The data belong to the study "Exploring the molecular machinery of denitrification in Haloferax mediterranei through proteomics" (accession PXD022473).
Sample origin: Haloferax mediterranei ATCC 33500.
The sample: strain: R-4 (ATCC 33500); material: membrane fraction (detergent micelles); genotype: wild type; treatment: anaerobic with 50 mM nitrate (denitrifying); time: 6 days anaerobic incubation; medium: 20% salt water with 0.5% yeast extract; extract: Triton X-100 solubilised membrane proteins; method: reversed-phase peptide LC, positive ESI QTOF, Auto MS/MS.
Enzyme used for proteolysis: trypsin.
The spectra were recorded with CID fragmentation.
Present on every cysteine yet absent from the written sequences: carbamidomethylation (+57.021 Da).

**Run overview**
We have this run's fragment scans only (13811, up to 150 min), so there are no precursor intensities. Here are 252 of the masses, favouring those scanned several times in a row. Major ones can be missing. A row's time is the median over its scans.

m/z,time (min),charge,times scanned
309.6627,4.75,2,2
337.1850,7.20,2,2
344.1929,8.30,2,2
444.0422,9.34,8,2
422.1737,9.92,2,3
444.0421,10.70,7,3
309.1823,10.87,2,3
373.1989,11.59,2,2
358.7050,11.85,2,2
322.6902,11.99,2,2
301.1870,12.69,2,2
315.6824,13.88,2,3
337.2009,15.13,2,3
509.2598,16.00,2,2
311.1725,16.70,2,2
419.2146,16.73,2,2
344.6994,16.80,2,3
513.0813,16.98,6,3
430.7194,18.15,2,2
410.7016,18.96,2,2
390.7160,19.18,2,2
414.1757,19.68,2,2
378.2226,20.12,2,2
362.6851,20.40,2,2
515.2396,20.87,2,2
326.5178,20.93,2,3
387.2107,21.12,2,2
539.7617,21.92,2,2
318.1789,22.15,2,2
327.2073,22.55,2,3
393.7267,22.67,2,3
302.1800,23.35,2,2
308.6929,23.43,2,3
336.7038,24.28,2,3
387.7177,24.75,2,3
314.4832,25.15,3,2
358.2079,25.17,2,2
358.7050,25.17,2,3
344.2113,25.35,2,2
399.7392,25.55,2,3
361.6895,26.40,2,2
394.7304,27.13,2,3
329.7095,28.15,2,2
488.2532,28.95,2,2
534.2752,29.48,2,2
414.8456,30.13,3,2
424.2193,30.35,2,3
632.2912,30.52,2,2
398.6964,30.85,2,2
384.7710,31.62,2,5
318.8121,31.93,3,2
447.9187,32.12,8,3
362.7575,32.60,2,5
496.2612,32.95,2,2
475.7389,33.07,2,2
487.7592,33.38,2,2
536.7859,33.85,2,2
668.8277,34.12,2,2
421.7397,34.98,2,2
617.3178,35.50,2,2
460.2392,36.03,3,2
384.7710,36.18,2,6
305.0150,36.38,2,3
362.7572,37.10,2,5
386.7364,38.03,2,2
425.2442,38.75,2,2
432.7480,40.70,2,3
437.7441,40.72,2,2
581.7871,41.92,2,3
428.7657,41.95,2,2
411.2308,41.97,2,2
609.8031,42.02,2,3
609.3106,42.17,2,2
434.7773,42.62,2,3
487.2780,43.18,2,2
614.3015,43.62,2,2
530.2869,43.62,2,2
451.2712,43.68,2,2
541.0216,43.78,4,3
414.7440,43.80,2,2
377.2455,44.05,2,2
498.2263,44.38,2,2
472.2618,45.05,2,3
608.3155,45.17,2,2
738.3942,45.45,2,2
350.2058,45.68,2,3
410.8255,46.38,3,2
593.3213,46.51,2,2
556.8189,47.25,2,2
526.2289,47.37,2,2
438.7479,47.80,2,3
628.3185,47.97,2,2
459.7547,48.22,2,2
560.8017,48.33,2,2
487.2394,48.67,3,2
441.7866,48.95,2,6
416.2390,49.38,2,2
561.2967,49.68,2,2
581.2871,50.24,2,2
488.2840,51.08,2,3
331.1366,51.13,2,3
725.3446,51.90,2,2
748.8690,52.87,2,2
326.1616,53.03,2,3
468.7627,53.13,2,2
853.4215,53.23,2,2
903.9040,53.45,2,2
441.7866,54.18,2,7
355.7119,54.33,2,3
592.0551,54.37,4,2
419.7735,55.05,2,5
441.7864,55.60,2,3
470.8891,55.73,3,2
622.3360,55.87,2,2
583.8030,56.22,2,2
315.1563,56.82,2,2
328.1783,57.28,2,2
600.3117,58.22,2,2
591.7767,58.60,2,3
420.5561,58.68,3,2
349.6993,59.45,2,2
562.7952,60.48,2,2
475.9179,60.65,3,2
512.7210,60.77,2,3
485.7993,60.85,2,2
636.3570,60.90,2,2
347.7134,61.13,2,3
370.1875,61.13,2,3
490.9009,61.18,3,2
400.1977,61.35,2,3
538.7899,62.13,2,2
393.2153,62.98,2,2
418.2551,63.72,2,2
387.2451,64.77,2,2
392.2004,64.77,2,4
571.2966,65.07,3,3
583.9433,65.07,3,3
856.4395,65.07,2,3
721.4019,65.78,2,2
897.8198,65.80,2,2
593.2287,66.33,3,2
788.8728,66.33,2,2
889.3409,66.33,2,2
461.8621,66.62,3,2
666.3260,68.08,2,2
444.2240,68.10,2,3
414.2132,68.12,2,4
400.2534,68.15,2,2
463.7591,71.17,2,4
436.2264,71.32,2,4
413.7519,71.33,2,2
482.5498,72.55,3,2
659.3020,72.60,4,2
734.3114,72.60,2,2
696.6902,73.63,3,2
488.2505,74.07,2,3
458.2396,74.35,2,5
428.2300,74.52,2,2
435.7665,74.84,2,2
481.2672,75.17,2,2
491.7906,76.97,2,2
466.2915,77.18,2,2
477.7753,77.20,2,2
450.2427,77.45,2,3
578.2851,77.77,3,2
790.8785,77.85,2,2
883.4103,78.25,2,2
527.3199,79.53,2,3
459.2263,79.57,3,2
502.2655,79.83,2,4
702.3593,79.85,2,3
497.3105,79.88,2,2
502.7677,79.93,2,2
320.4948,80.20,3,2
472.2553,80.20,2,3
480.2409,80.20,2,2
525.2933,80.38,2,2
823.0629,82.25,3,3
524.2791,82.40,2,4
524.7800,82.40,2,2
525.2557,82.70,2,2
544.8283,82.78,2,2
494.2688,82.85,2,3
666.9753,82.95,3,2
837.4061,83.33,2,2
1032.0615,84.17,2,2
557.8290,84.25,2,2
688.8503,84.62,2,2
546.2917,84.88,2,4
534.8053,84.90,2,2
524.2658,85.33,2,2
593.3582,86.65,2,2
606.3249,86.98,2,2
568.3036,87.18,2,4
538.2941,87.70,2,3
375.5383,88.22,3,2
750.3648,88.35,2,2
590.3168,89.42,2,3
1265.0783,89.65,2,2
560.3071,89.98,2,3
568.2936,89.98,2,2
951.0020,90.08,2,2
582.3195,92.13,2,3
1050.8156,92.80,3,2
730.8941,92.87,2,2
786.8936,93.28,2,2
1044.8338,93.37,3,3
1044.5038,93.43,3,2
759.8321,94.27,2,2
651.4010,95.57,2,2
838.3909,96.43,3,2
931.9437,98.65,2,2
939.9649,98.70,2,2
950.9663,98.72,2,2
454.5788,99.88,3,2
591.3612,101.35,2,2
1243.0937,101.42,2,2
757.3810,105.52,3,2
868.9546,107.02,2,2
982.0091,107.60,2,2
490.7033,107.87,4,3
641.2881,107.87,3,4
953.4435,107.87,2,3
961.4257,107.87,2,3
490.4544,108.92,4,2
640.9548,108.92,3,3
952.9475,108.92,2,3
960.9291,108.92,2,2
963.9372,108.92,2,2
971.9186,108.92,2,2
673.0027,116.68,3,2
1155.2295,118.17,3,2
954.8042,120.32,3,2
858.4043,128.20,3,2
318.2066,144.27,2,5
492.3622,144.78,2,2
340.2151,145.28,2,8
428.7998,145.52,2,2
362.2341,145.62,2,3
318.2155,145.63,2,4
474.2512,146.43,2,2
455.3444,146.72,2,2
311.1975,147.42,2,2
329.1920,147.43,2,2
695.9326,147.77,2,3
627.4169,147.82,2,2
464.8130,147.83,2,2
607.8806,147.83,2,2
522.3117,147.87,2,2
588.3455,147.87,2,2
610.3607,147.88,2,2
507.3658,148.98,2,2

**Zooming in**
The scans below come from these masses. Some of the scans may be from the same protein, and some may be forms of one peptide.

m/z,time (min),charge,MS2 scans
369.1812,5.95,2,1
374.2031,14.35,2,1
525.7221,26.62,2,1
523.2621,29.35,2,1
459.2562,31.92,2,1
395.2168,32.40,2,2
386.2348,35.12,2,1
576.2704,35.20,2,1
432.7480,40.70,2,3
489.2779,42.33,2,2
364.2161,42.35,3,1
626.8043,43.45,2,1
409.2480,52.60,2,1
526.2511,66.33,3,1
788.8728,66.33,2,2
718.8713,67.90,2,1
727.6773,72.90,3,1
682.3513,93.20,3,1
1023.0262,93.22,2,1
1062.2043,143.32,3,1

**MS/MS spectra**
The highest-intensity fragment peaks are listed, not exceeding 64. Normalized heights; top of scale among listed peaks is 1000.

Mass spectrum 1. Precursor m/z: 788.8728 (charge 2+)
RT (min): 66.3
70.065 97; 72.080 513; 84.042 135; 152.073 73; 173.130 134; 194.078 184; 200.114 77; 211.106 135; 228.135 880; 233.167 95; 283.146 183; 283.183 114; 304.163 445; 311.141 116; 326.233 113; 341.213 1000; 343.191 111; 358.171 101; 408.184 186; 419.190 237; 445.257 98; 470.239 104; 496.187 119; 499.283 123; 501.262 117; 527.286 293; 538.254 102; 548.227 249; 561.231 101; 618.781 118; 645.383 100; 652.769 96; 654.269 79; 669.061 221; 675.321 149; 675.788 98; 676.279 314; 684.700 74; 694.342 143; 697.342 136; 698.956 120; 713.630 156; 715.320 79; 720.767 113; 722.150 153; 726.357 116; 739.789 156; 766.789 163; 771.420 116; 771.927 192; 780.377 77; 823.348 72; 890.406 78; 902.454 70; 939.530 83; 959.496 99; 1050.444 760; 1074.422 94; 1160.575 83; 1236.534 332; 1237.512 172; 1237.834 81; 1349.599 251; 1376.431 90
Best candidate: VQLWCTIGAEDER
P(correct): 99%
Next best: none in contention
Assigned peaks:
| m/z | ion |
|---|---|
| 72.08 | imm. V |
| 211.11 | b_2-NH3 |
| 228.14 | b_2 |
| 304.16 | y_2 |
| 341.21 | b_3 |
| 419.19 | y_3 |
| 548.23 | y_4 |
| 618.78 | y_10++ |
| 675.32 | y_11++ |
| 676.28 | y_6 |
| 780.38 | precursor-NH3++ |
| 890.41 | y_8 |
| 1050.44 | y_9 |
| 1236.53 | y_10 |
| 1349.60 | y_11 |

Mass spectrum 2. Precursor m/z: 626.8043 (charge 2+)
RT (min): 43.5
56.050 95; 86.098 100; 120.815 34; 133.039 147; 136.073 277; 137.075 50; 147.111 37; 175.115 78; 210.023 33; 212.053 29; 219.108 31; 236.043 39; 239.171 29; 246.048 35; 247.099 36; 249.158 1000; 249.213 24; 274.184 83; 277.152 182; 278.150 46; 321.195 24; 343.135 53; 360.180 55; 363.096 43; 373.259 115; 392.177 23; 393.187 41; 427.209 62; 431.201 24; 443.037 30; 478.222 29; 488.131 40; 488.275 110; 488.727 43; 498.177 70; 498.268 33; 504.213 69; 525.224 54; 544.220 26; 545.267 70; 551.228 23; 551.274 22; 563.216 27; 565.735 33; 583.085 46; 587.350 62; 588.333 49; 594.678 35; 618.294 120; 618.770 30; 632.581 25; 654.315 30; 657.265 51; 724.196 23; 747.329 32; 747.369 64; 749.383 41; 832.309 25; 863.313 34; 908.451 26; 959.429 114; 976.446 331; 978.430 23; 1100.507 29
Best candidate: YIDNCVDVVR
P(correct): 99%
Next best: none in contention
Assigned peaks:
| m/z | ion |
|---|---|
| 86.10 | imm. L/I |
| 136.07 | imm. Y |
| 137.08 | imm. Y isotope |
| 175.12 | y_1 |
| 249.16 | a_2 |
| 274.18 | y_2 |
| 277.15 | b_2 |
| 373.26 | y_3 |
| 392.18 | b_3 |
| 488.28 | y_4 |
| 488.73 | y_8++ |
| 545.27 | y_9++ |
| 587.35 | y_5 |
| 618.29 | precursor-NH3++ |
| 747.37 | y_6 |
| 863.31 | b_7-NH3 |
| 959.43 | y_8-NH3 |
| 976.45 | y_8 |

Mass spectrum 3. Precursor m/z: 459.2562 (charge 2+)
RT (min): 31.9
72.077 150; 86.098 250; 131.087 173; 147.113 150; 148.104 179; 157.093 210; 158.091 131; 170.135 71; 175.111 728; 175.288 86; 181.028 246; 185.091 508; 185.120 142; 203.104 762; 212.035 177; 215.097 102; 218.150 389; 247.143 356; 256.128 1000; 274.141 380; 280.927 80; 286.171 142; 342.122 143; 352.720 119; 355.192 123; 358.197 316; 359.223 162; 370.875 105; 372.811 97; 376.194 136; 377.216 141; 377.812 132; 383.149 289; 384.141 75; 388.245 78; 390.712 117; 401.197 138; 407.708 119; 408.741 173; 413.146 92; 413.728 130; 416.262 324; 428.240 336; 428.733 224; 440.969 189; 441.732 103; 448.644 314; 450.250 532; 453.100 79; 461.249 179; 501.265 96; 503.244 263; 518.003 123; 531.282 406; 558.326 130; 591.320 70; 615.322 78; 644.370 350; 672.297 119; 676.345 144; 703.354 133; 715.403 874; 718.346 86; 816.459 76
Best candidate: TTALDIQR
P(correct): 99%
Next best: none in contention
Assigned peaks:
| m/z | ion |
|---|---|
| 86.10 | imm. L/I |
| 158.09 | y_1-NH3 |
| 175.11 | a_2 |
| 185.09 | b_2-H2O |
| 203.10 | b_2 |
| 256.13 | b_3-H2O |
| 274.14 | b_3 |
| 416.26 | y_3 |
| 450.25 | precursor-H2O++ |
| 531.28 | y_4 |
| 644.37 | y_5 |
| 715.40 | y_6 |
| 816.46 | y_7 |

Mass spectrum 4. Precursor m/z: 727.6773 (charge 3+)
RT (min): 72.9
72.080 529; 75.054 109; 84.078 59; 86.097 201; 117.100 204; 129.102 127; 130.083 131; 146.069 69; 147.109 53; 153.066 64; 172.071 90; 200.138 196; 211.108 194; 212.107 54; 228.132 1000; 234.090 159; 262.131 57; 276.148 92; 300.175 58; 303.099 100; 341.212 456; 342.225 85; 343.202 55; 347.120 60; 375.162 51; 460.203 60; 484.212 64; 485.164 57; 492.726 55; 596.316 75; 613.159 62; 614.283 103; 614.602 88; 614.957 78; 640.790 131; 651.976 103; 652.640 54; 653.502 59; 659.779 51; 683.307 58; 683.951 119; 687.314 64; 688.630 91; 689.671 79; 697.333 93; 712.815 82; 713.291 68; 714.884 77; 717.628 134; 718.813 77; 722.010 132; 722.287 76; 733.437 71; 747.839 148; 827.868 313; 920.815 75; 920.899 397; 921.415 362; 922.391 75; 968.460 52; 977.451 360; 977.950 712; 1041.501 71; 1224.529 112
Compared with scan 1, the neutral mass is about 604.28 Da heavier. Recurring here: that scan's b_2 and b_3. Shifted by that mass, divided by the ion's charge: that scan's y_10++ to 920.90 (y_15++ here), y_11++ to 977.45 (y_16++ here).
Best candidate: VQLWCTIGAEDEREAFEK
P(correct): 90%
Next best: none in contention
Assigned peaks:
| m/z | ion |
|---|---|
| 72.08 | imm. V |
| 86.10 | imm. L/I |
| 129.10 | y_1-H2O |
| 200.14 | a_2 |
| 211.11 | b_2-NH3 |
| 228.13 | b_2 |
| 341.21 | b_3 |
| 460.20 | int LWC |
| 640.79 | y_11++ |
| 697.33 | y_12++ |
| 722.01 | precursor-NH3+++ |
| 827.87 | y_14++ |
| 920.90 | y_15++ |
| 968.46 | y_16-H2O++ |
| 977.45 | y_16++ |
| 977.95 | y_16++ isotope |
| 1041.50 | y_17++ |

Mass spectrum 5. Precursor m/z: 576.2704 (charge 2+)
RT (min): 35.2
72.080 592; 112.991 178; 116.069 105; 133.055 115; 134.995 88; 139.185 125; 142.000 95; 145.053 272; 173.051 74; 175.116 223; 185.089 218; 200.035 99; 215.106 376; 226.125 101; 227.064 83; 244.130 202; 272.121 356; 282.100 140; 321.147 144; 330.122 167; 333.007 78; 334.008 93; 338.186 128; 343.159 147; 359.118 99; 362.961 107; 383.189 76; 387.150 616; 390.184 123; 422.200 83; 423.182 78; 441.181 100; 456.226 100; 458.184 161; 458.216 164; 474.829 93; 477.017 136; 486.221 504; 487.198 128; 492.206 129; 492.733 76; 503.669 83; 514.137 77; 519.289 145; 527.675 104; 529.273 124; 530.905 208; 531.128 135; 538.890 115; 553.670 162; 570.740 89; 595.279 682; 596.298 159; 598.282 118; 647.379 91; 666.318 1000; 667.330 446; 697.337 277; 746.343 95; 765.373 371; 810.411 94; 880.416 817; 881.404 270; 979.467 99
Best candidate: DGVDVAGEAYR
P(correct): 99%
Next best: none in contention
Assigned peaks:
| m/z | ion |
|---|---|
| 72.08 | imm. V |
| 175.12 | y_1 |
| 244.13 | a_3 |
| 272.12 | b_3 |
| 338.19 | y_2 |
| 343.16 | int DVAG |
| 387.15 | b_4 |
| 486.22 | b_5 |
| 595.28 | y_5 |
| 666.32 | y_6 |
| 880.42 | y_8 |
| 979.47 | y_9 |

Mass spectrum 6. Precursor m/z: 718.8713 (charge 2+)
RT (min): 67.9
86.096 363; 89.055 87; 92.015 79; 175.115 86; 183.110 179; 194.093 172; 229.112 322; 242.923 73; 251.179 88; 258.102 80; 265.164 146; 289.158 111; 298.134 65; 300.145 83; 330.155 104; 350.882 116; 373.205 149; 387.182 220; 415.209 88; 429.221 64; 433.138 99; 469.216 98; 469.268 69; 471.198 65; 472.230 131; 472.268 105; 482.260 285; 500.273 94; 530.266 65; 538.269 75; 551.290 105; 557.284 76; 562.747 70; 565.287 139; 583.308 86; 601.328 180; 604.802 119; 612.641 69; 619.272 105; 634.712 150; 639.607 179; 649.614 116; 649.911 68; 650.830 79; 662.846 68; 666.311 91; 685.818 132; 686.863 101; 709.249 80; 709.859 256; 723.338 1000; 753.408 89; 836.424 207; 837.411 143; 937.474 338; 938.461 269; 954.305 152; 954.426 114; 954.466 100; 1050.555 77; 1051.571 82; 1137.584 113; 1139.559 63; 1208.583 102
Best candidate: LDASLTLGDYVNR
P(correct): 99%
Next best: none in contention
Assigned peaks:
| m/z | ion |
|---|---|
| 86.10 | imm. L/I |
| 175.12 | y_1 |
| 289.16 | y_2 |
| 373.21 | int ASLT |
| 387.18 | b_4 |
| 482.26 | b_5-H2O |
| 500.27 | b_5 |
| 551.29 | y_4 |
| 583.31 | b_6-H2O |
| 601.33 | b_6 |
| 666.31 | y_5 |
| 709.86 | precursor-H2O++ |
| 723.34 | y_6 |
| 753.41 | b_8-H2O |
| 836.42 | y_7 |
| 937.47 | y_8 |
| 1050.56 | y_9 |
| 1137.58 | y_10 |

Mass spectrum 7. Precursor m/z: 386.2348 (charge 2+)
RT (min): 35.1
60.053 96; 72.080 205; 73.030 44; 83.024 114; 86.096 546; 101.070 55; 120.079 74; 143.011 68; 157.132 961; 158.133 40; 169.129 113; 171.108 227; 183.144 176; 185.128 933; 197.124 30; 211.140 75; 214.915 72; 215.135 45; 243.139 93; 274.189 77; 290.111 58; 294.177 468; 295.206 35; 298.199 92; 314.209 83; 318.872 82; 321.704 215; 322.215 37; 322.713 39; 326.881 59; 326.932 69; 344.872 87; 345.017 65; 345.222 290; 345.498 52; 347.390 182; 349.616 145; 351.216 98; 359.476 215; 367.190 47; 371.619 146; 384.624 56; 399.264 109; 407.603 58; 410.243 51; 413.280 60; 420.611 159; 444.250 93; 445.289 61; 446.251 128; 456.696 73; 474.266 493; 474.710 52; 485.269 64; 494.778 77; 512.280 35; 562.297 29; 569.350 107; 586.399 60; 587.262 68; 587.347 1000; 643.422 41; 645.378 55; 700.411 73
Best candidate: AIIEAVR
P(correct): 70%
Next best: none in contention
Assigned peaks:
| m/z | ion |
|---|---|
| 72.08 | imm. V |
| 86.10 | imm. L/I |
| 157.13 | a_2 |
| 185.13 | b_2 |
| 274.19 | y_2 |
| 294.18 | y_5++ |
| 345.22 | y_3 |
| 474.27 | y_4 |
| 569.35 | y_5-H2O |
| 587.35 | y_5 |

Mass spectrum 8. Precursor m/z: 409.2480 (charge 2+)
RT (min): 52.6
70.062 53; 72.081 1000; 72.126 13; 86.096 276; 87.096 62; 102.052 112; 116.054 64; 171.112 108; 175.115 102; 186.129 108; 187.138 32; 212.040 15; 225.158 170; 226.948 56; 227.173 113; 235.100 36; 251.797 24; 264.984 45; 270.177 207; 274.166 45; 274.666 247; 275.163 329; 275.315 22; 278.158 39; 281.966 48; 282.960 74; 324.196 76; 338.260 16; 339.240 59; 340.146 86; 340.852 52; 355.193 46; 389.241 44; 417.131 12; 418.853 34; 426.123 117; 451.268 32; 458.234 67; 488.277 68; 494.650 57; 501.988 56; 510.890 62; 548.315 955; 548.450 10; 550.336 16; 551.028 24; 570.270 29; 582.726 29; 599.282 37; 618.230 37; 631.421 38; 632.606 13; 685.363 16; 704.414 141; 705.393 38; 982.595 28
Best candidate: LGVPLYR
P(correct): 85%
Next best: none in contention
Assigned peaks:
| m/z | ion |
|---|---|
| 72.08 | imm. V |
| 86.10 | imm. L/I |
| 171.11 | b_2 |
| 270.18 | b_3 |
| 274.67 | y_4++ |
| 324.20 | y_5++ |
| 451.27 | y_3 |
| 548.32 | y_4 |
| 704.41 | y_6 |

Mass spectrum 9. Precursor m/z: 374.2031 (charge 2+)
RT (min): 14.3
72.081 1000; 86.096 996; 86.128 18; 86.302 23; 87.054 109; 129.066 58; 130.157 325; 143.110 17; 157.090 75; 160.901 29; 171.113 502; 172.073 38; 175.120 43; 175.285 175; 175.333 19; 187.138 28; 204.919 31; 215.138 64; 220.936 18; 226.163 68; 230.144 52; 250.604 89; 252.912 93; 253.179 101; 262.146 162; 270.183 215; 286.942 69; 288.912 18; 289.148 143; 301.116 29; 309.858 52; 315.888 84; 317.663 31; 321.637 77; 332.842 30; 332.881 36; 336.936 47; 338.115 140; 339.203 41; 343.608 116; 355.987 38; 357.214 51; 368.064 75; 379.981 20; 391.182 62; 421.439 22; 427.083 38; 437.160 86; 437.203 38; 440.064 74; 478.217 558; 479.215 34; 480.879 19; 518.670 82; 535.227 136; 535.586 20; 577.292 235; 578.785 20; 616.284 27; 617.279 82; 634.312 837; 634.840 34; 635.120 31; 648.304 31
Best candidate: LGVSESR
P(correct): 98%
Next best: none in contention
Assigned peaks:
| m/z | ion |
|---|---|
| 72.08 | imm. V |
| 86.10 | imm. L/I |
| 171.11 | b_2 |
| 175.12 | y_1 |
| 262.15 | y_2 |
| 270.18 | b_3 |
| 289.15 | y_5++ |
| 317.66 | y_6++ |
| 339.20 | b_4-H2O |
| 357.21 | b_4 |
| 478.22 | y_4 |
| 577.29 | y_5 |
| 617.28 | y_6-NH3 |
| 634.31 | y_6 |

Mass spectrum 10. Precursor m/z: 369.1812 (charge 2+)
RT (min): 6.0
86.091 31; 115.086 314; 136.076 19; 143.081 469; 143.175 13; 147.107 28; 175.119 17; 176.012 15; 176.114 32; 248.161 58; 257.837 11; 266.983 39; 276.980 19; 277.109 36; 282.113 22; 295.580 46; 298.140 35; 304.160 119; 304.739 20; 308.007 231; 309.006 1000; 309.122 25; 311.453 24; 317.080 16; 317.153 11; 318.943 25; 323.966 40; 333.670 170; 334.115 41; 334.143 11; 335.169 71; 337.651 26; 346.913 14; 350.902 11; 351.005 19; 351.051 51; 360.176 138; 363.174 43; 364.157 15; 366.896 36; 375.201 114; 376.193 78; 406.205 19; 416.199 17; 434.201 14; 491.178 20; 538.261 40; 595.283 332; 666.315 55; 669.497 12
Best candidate: no reliable match

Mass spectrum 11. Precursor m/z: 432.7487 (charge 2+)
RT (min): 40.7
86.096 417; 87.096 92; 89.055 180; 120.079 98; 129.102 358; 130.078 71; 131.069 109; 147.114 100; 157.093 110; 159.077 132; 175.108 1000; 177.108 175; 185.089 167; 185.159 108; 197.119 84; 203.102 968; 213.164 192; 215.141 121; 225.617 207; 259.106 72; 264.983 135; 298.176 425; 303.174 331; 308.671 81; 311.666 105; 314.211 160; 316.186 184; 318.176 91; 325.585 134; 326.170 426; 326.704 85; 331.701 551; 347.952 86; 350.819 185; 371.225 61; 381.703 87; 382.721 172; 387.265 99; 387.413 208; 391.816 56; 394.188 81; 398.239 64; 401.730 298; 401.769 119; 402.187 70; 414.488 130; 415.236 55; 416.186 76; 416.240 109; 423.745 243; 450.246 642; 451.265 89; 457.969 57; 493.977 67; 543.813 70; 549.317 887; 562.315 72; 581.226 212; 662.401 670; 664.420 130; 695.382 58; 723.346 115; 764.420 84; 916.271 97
Best candidate: TTLVFQR
P(correct): 90%
Next best: none in contention
Assigned peaks:
| m/z | ion |
|---|---|
| 86.10 | imm. L/I |
| 120.08 | imm. F |
| 175.11 | a_2 |
| 185.09 | b_2-H2O |
| 203.10 | b_2 |
| 298.18 | b_3-H2O |
| 303.17 | y_2 |
| 316.19 | b_3 |
| 331.70 | y_5++ |
| 423.75 | precursor-H2O++ |
| 450.25 | y_3 |
| 549.32 | y_4 |
| 562.32 | b_5 |
| 662.40 | y_5 |

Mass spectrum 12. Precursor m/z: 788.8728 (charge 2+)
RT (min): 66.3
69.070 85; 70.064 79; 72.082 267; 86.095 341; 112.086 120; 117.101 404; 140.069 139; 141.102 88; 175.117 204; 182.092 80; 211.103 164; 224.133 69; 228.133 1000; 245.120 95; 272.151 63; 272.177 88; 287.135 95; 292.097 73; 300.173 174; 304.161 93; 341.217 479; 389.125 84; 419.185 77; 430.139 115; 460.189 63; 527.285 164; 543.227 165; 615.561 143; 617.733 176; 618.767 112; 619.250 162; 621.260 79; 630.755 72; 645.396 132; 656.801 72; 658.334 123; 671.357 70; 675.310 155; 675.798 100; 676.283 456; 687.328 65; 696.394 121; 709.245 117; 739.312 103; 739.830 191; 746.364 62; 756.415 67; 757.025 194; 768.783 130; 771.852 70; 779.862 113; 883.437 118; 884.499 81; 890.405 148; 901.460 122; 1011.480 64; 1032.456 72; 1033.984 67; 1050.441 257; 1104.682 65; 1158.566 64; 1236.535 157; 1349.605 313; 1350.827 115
The same precursor as scan 1 and at about the same time. The peaks in common include that scan's y_3, y_6, y_8, y_9, y_10, y_10++, y_11 and y_11++.
Best candidate: VQLWCTIGAEDER
P(correct): 99%
Next best: none in contention
Assigned peaks:
| m/z | ion |
|---|---|
| 72.08 | imm. V |
| 86.10 | imm. L/I |
| 112.09 | imm. R-NH3 |
| 175.12 | y_1 |
| 228.13 | b_2 |
| 287.14 | y_2-NH3 |
| 304.16 | y_2 |
| 341.22 | b_3 |
| 419.19 | y_3 |
| 618.77 | y_10++ |
| 675.31 | y_11++ |
| 676.28 | y_6 |
| 687.33 | b_5 |
| 779.86 | precursor-H2O++ |
| 883.44 | b_7-H2O |
| 890.41 | y_8 |
| 901.46 | b_7 |
| 1032.46 | y_9-H2O |
| 1050.44 | y_9 |
| 1158.57 | b_10 |
| 1236.54 | y_10 |
| 1349.61 | y_11 |

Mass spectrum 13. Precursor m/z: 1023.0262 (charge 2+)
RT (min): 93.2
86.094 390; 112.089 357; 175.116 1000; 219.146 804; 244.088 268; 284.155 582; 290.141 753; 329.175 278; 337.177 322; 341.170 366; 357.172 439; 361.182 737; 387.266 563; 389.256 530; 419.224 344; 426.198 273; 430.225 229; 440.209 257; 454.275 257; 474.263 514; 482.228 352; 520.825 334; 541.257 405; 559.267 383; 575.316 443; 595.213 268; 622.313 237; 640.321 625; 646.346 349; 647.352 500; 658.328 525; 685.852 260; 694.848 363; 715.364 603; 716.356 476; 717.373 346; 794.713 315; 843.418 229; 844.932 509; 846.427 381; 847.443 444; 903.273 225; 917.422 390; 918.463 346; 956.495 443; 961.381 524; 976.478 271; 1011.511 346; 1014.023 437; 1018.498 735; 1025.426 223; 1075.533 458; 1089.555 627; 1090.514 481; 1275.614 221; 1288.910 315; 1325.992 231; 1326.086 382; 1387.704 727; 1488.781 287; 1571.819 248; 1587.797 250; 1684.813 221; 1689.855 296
Best candidate: DAGITTVGQLATAEAATLADR
P(correct): 99%
Next best: none in contention
Assigned peaks:
| m/z | ion |
|---|---|
| 86.09 | imm. L/I |
| 175.12 | y_1 |
| 244.09 | b_3 |
| 290.14 | y_2 |
| 357.17 | b_4 |
| 361.18 | y_3 |
| 440.21 | b_5-H2O |
| 474.26 | y_4 |
| 541.26 | b_6-H2O |
| 559.27 | b_6 |
| 575.32 | y_5 |
| 640.32 | b_7-H2O |
| 646.35 | y_6 |
| 658.33 | b_7 |
| 685.85 | y_14-NH3++ |
| 715.36 | b_8 |
| 717.37 | y_7 |
| 843.42 | b_9 |
| 844.93 | y_17++ |
| 846.43 | y_8 |
| 956.50 | b_10 |
| 1014.02 | precursor-H2O++ |
| 1018.50 | y_10 |
| 1089.56 | y_11 |
| 1387.70 | y_14 |
| 1571.82 | b_17 |
| 1587.80 | y_16 |

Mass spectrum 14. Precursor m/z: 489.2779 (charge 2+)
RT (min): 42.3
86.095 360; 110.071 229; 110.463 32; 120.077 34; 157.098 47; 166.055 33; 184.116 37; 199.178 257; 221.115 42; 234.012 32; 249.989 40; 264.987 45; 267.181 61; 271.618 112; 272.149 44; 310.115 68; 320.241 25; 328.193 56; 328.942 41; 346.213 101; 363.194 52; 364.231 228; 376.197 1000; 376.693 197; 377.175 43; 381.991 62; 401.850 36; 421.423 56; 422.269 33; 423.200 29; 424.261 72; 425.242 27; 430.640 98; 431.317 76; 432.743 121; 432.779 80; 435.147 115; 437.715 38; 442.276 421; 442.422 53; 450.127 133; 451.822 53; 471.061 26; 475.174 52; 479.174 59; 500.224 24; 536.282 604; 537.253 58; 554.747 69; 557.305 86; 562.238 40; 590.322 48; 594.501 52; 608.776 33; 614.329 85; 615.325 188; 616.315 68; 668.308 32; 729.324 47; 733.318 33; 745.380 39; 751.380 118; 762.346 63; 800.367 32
Best candidate: IIHGDPGIR
P(correct): 98%
Next best: none in contention
Assigned peaks:
| m/z | ion |
|---|---|
| 86.10 | imm. L/I |
| 110.07 | imm. H |
| 199.18 | a_2 |
| 310.12 | int HGD |
| 328.19 | y_3-NH3 |
| 364.23 | b_3 |
| 376.20 | y_7++ |
| 423.20 | int IHGD |
| 425.24 | y_4-NH3 |
| 432.74 | y_8++ |
| 442.28 | y_4 |
| 536.28 | b_5 |
| 557.31 | y_5 |
| 614.33 | y_6 |
| 615.33 | b_6-H2O |
| 751.38 | y_7 |

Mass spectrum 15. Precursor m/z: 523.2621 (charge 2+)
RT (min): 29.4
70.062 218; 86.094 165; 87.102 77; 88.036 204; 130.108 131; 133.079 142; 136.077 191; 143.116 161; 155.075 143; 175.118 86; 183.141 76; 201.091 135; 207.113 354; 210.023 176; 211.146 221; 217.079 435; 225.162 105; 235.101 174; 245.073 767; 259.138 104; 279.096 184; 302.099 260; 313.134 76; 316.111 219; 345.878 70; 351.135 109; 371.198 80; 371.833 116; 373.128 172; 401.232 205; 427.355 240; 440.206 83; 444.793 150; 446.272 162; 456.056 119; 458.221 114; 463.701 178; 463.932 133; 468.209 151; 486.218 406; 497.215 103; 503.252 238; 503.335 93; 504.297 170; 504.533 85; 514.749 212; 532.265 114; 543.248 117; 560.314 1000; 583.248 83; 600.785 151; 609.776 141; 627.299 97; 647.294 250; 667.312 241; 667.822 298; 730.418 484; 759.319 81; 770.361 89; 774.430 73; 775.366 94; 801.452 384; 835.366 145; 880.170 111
Best candidate: DEAGLGGAVTR
P(correct): 90%
Next best: none in contention
Assigned peaks:
| m/z | ion |
|---|---|
| 86.09 | imm. L/I |
| 175.12 | y_1 |
| 217.08 | a_2 |
| 245.07 | b_2 |
| 259.14 | y_2-NH3 |
| 316.11 | b_3 |
| 373.13 | b_4 |
| 401.23 | y_9++ |
| 446.27 | y_4 |
| 458.22 | a_5 |
| 468.21 | b_5-H2O |
| 486.22 | b_5 |
| 514.75 | precursor-NH3++ |
| 543.25 | b_6 |
| 560.31 | y_6 |
| 730.42 | y_8 |
| 770.36 | b_9 |
| 801.45 | y_9 |

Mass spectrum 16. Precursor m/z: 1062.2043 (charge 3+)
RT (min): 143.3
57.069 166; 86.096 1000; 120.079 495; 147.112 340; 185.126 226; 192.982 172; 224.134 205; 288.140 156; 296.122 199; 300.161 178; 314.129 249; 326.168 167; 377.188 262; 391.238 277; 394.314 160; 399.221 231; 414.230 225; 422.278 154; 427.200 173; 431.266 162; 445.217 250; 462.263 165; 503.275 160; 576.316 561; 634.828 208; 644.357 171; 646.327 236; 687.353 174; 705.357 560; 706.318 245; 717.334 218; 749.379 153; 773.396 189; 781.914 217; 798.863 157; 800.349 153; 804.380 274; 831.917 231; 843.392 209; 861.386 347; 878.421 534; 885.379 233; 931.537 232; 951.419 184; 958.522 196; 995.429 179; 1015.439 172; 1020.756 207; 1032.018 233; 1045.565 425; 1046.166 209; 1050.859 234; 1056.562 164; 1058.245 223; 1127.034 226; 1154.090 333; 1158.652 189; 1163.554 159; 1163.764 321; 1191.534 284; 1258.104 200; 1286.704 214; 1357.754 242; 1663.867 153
Best candidate: ITETYGNVPSEFLATGFAQLNLIENALMK
P(correct): 90%
Next best: none in contention
Assigned peaks:
| m/z | ion |
|---|---|
| 86.10 | imm. L/I |
| 120.08 | imm. F |
| 147.11 | y_1 |
| 185.13 | int LA |
| 326.17 | b_3-H2O |
| 391.24 | y_3 |
| 576.32 | y_5 |
| 687.35 | y_6-H2O |
| 705.36 | y_6 |
| 861.39 | b_8-NH3 |
| 878.42 | b_8 |
| 931.54 | y_8 |
| 1045.57 | y_9 |
| 1154.09 | y_21++ |
| 1158.65 | y_10 |
| 1163.55 | a_11 |
| 1191.53 | b_11 |
| 1286.70 | y_11 |
| 1357.75 | y_12 |

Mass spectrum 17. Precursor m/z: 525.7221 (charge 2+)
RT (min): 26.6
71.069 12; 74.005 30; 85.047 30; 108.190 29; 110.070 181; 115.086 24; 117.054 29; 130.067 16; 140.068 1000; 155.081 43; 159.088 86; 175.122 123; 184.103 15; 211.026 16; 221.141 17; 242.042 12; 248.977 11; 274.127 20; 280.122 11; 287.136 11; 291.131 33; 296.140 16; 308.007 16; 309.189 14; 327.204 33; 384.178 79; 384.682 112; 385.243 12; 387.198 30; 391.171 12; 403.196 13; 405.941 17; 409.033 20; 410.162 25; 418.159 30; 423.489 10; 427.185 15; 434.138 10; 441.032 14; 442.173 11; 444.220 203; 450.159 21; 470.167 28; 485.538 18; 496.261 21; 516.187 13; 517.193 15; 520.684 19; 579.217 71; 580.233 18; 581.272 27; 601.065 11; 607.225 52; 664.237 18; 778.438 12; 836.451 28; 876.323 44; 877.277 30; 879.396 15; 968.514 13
Best candidate: (-17.03)-QGDWHGPDR
P(correct): 99%
Next best: none in contention
Assigned peaks:
| m/z | ion |
|---|---|
| 110.07 | imm. H |
| 175.12 | y_1 |
| 384.18 | y_6++ |
| 387.20 | y_3 |
| 442.17 | a_4 |
| 444.22 | y_4 |
| 470.17 | b_4 |
| 581.27 | y_5 |
| 607.23 | b_5 |
| 664.24 | b_6 |
| 876.32 | b_8 |

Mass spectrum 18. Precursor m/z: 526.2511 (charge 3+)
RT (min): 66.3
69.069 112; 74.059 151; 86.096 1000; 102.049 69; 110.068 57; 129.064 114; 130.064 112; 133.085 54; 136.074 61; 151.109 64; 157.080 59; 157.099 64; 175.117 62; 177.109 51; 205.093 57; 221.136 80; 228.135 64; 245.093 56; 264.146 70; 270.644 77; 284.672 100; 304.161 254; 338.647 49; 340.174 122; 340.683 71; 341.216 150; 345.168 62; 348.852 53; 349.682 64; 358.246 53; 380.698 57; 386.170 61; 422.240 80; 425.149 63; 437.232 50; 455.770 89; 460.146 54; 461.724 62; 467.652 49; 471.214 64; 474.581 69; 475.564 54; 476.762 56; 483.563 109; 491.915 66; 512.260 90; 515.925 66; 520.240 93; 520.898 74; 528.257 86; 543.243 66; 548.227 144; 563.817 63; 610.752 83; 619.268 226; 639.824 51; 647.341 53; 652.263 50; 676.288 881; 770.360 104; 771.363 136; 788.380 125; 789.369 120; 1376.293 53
The same neutral mass as scan 1, at another charge and at about the same time. The peaks in common include that scan's b_2, b_3, y_2, y_4 and y_6.
Best candidate: VQLWCTIGAEDER
P(correct): 99%
Next best: none in contention
Assigned peaks:
| m/z | ion |
|---|---|
| 74.06 | imm. T |
| 86.10 | imm. L/I |
| 129.06 | int GA |
| 175.12 | y_1 |
| 228.14 | b_2 |
| 304.16 | y_2 |
| 338.65 | y_6++ |
| 341.22 | b_3 |
| 520.24 | precursor-H2O+++ |
| 548.23 | y_4 |
| 619.27 | y_5 |
| 676.29 | y_6 |
| 770.36 | b_6-H2O |
| 788.38 | b_6 |
| 789.37 | y_7 |

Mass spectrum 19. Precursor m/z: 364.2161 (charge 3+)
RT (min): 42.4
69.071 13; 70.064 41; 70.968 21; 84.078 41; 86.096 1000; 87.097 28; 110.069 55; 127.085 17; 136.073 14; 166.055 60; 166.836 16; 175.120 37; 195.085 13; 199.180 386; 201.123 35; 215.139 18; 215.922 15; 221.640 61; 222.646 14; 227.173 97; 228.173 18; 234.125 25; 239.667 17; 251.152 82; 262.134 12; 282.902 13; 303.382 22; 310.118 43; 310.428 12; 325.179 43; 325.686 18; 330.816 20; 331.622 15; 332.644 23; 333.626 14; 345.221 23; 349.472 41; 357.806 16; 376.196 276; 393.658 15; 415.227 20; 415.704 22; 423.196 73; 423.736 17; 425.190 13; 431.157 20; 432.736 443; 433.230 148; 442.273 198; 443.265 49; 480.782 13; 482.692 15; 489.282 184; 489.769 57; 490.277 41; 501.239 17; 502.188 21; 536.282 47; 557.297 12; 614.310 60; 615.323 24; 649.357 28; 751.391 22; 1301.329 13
Compared with scan 14, the neutral mass is about 113.09 Da heavier. Shared peaks include scan 14's y_4, y_5, y_7, y_7++ and y_8++. Shifted by that mass: scan 14's b_5 to 649.36 (b_6 here).
Best candidate: LIIHGDPGIR
P(correct): 99%
Next best: none in contention
Assigned peaks:
| m/z | ion |
|---|---|
| 70.06 | imm. P |
| 86.10 | imm. L/I |
| 110.07 | imm. H |
| 175.12 | y_1 |
| 195.09 | int HG |
| 199.18 | a_2 |
| 221.64 | y_4++ |
| 227.17 | b_2 |
| 325.18 | b_6++ |
| 345.22 | y_3 |
| 376.20 | y_7++ |
| 423.20 | int IHGD |
| 423.74 | y_8-H2O++ |
| 432.74 | y_8++ |
| 442.27 | y_4 |
| 489.28 | y_9++ |
| 557.30 | y_5 |
| 614.31 | y_6 |
| 649.36 | b_6 |
| 751.39 | y_7 |

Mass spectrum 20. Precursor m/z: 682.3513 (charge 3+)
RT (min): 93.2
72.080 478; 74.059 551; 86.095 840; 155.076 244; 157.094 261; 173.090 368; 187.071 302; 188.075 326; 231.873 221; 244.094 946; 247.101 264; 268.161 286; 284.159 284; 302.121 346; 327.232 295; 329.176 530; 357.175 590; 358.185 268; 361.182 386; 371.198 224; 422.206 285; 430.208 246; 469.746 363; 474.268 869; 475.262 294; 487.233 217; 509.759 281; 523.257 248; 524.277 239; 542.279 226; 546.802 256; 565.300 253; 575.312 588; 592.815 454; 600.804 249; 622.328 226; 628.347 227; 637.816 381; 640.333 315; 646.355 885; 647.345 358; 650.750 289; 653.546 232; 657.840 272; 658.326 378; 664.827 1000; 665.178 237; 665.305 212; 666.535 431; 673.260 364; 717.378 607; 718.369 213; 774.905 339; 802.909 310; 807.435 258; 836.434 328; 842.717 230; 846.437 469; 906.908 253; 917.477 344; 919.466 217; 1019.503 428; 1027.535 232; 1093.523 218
Same neutral mass as scan 13, in a different charge state and at about the same time. The peaks in common include scan 13's b_3, b_4, y_3, y_4, y_5, y_6, y_7 and y_8.
Best candidate: DAGITTVGQLATAEAATLADR
P(correct): 99%
Next best: none in contention
Assigned peaks:
| m/z | ion |
|---|---|
| 72.08 | imm. V |
| 74.06 | imm. T |
| 86.10 | imm. L/I |
| 187.07 | b_2 |
| 244.09 | b_3 |
| 357.18 | b_4 |
| 361.18 | y_3 |
| 474.27 | y_4 |
| 509.76 | y_10++ |
| 575.31 | y_5 |
| 592.82 | y_12-H2O++ |
| 628.35 | y_6-H2O |
| 640.33 | b_7-H2O |
| 646.36 | y_6 |
| 717.38 | y_7 |
| 836.43 | y_17-NH3++ |
| 846.44 | y_8 |
| 917.48 | y_9 |
| 1027.54 | b_11 |

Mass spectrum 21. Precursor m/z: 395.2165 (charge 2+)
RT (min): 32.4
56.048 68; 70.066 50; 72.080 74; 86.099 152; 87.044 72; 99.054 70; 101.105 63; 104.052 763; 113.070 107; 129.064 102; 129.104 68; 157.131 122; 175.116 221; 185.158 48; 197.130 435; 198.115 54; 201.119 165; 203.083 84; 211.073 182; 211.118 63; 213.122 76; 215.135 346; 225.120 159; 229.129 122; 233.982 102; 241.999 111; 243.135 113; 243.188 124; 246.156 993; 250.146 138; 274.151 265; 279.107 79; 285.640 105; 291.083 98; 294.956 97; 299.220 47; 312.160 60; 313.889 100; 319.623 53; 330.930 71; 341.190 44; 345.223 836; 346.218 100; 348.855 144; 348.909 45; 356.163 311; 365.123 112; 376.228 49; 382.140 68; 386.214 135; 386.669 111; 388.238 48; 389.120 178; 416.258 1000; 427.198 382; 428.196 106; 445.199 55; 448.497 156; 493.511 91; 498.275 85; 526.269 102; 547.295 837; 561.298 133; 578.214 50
Best candidate: ELMAVAR
P(correct): 99%
Next best: none in contention
Assigned peaks:
| m/z | ion |
|---|---|
| 72.08 | imm. V |
| 86.10 | imm. L/I |
| 104.05 | imm. M |
| 175.12 | y_1 |
| 203.08 | int MA |
| 215.14 | a_2 |
| 225.12 | b_2-H2O |
| 229.13 | y_2-NH3 |
| 243.14 | b_2 |
| 246.16 | y_2 |
| 274.15 | y_5++ |
| 345.22 | y_3 |
| 356.16 | b_3-H2O |
| 386.21 | precursor-H2O++ |
| 416.26 | y_4 |
| 427.20 | b_4-H2O |
| 445.20 | b_4 |
| 526.27 | b_5-H2O |
| 547.30 | y_5 |

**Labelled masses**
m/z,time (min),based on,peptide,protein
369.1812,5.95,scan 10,unlabelled,-
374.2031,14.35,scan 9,LGVSESR,phaC1
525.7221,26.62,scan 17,(-17.03)-QGDWHGPDR,Uncharacterized protein (I3R2C5)
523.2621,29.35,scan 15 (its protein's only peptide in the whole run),DEAGLGGAVTR,dsbD (rests on one peptide)
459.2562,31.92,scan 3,TTALDIQR,phaC1
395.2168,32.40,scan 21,ELMAVAR,nce1
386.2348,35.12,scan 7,AIIEAVR (uncertain),"Chloromuconate cycloisomerase (I3R7X8), if the peptide is right"
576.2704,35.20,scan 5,DGVDVAGEAYR,phaC1
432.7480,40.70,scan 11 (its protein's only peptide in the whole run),TTLVFQR,RND transporter (I3R7H2) (rests on one peptide)
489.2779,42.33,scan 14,IIHGDPGIR,Uncharacterized protein (I3R2C5)
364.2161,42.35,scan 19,LIIHGDPGIR,Uncharacterized protein (I3R2C5)
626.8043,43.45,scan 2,YIDNCVDVVR,phaC1
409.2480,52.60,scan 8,LGVPLYR,Chloromuconate cycloisomerase (I3R7X8)
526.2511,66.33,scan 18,VQLWCTIGAEDER,Uncharacterized protein (I3R2C5)
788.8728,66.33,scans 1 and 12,VQLWCTIGAEDER,Uncharacterized protein (I3R2C5)
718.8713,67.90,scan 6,LDASLTLGDYVNR,phaC1
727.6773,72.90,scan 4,VQLWCTIGAEDEREAFEK,Uncharacterized protein (I3R2C5)
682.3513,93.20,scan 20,DAGITTVGQLATAEAATLADR,phaC1
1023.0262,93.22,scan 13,DAGITTVGQLATAEAATLADR,phaC1
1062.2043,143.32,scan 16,ITETYGNVPSEFLATGFAQLNLIENALMK,phaC1

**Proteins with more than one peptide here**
- Scans 1, 4, 12, 14, 17, 18 and 19: 5 peptides of Uncharacterized protein (HFX_0661, I3R2C5). These scans cover residues 4-13 and 33-59 of its 87 residues.
- Scans 2, 3, 5, 6, 9, 13, 16 and 20: 7 peptides of Poly(3-hydroxyalkanoate) polymerase subunit PhaC (phaC1, I3R7Z6). These scans cover residues 7-14, 116-138, 202-230, 256-266 and 402-429 of its 442 residues.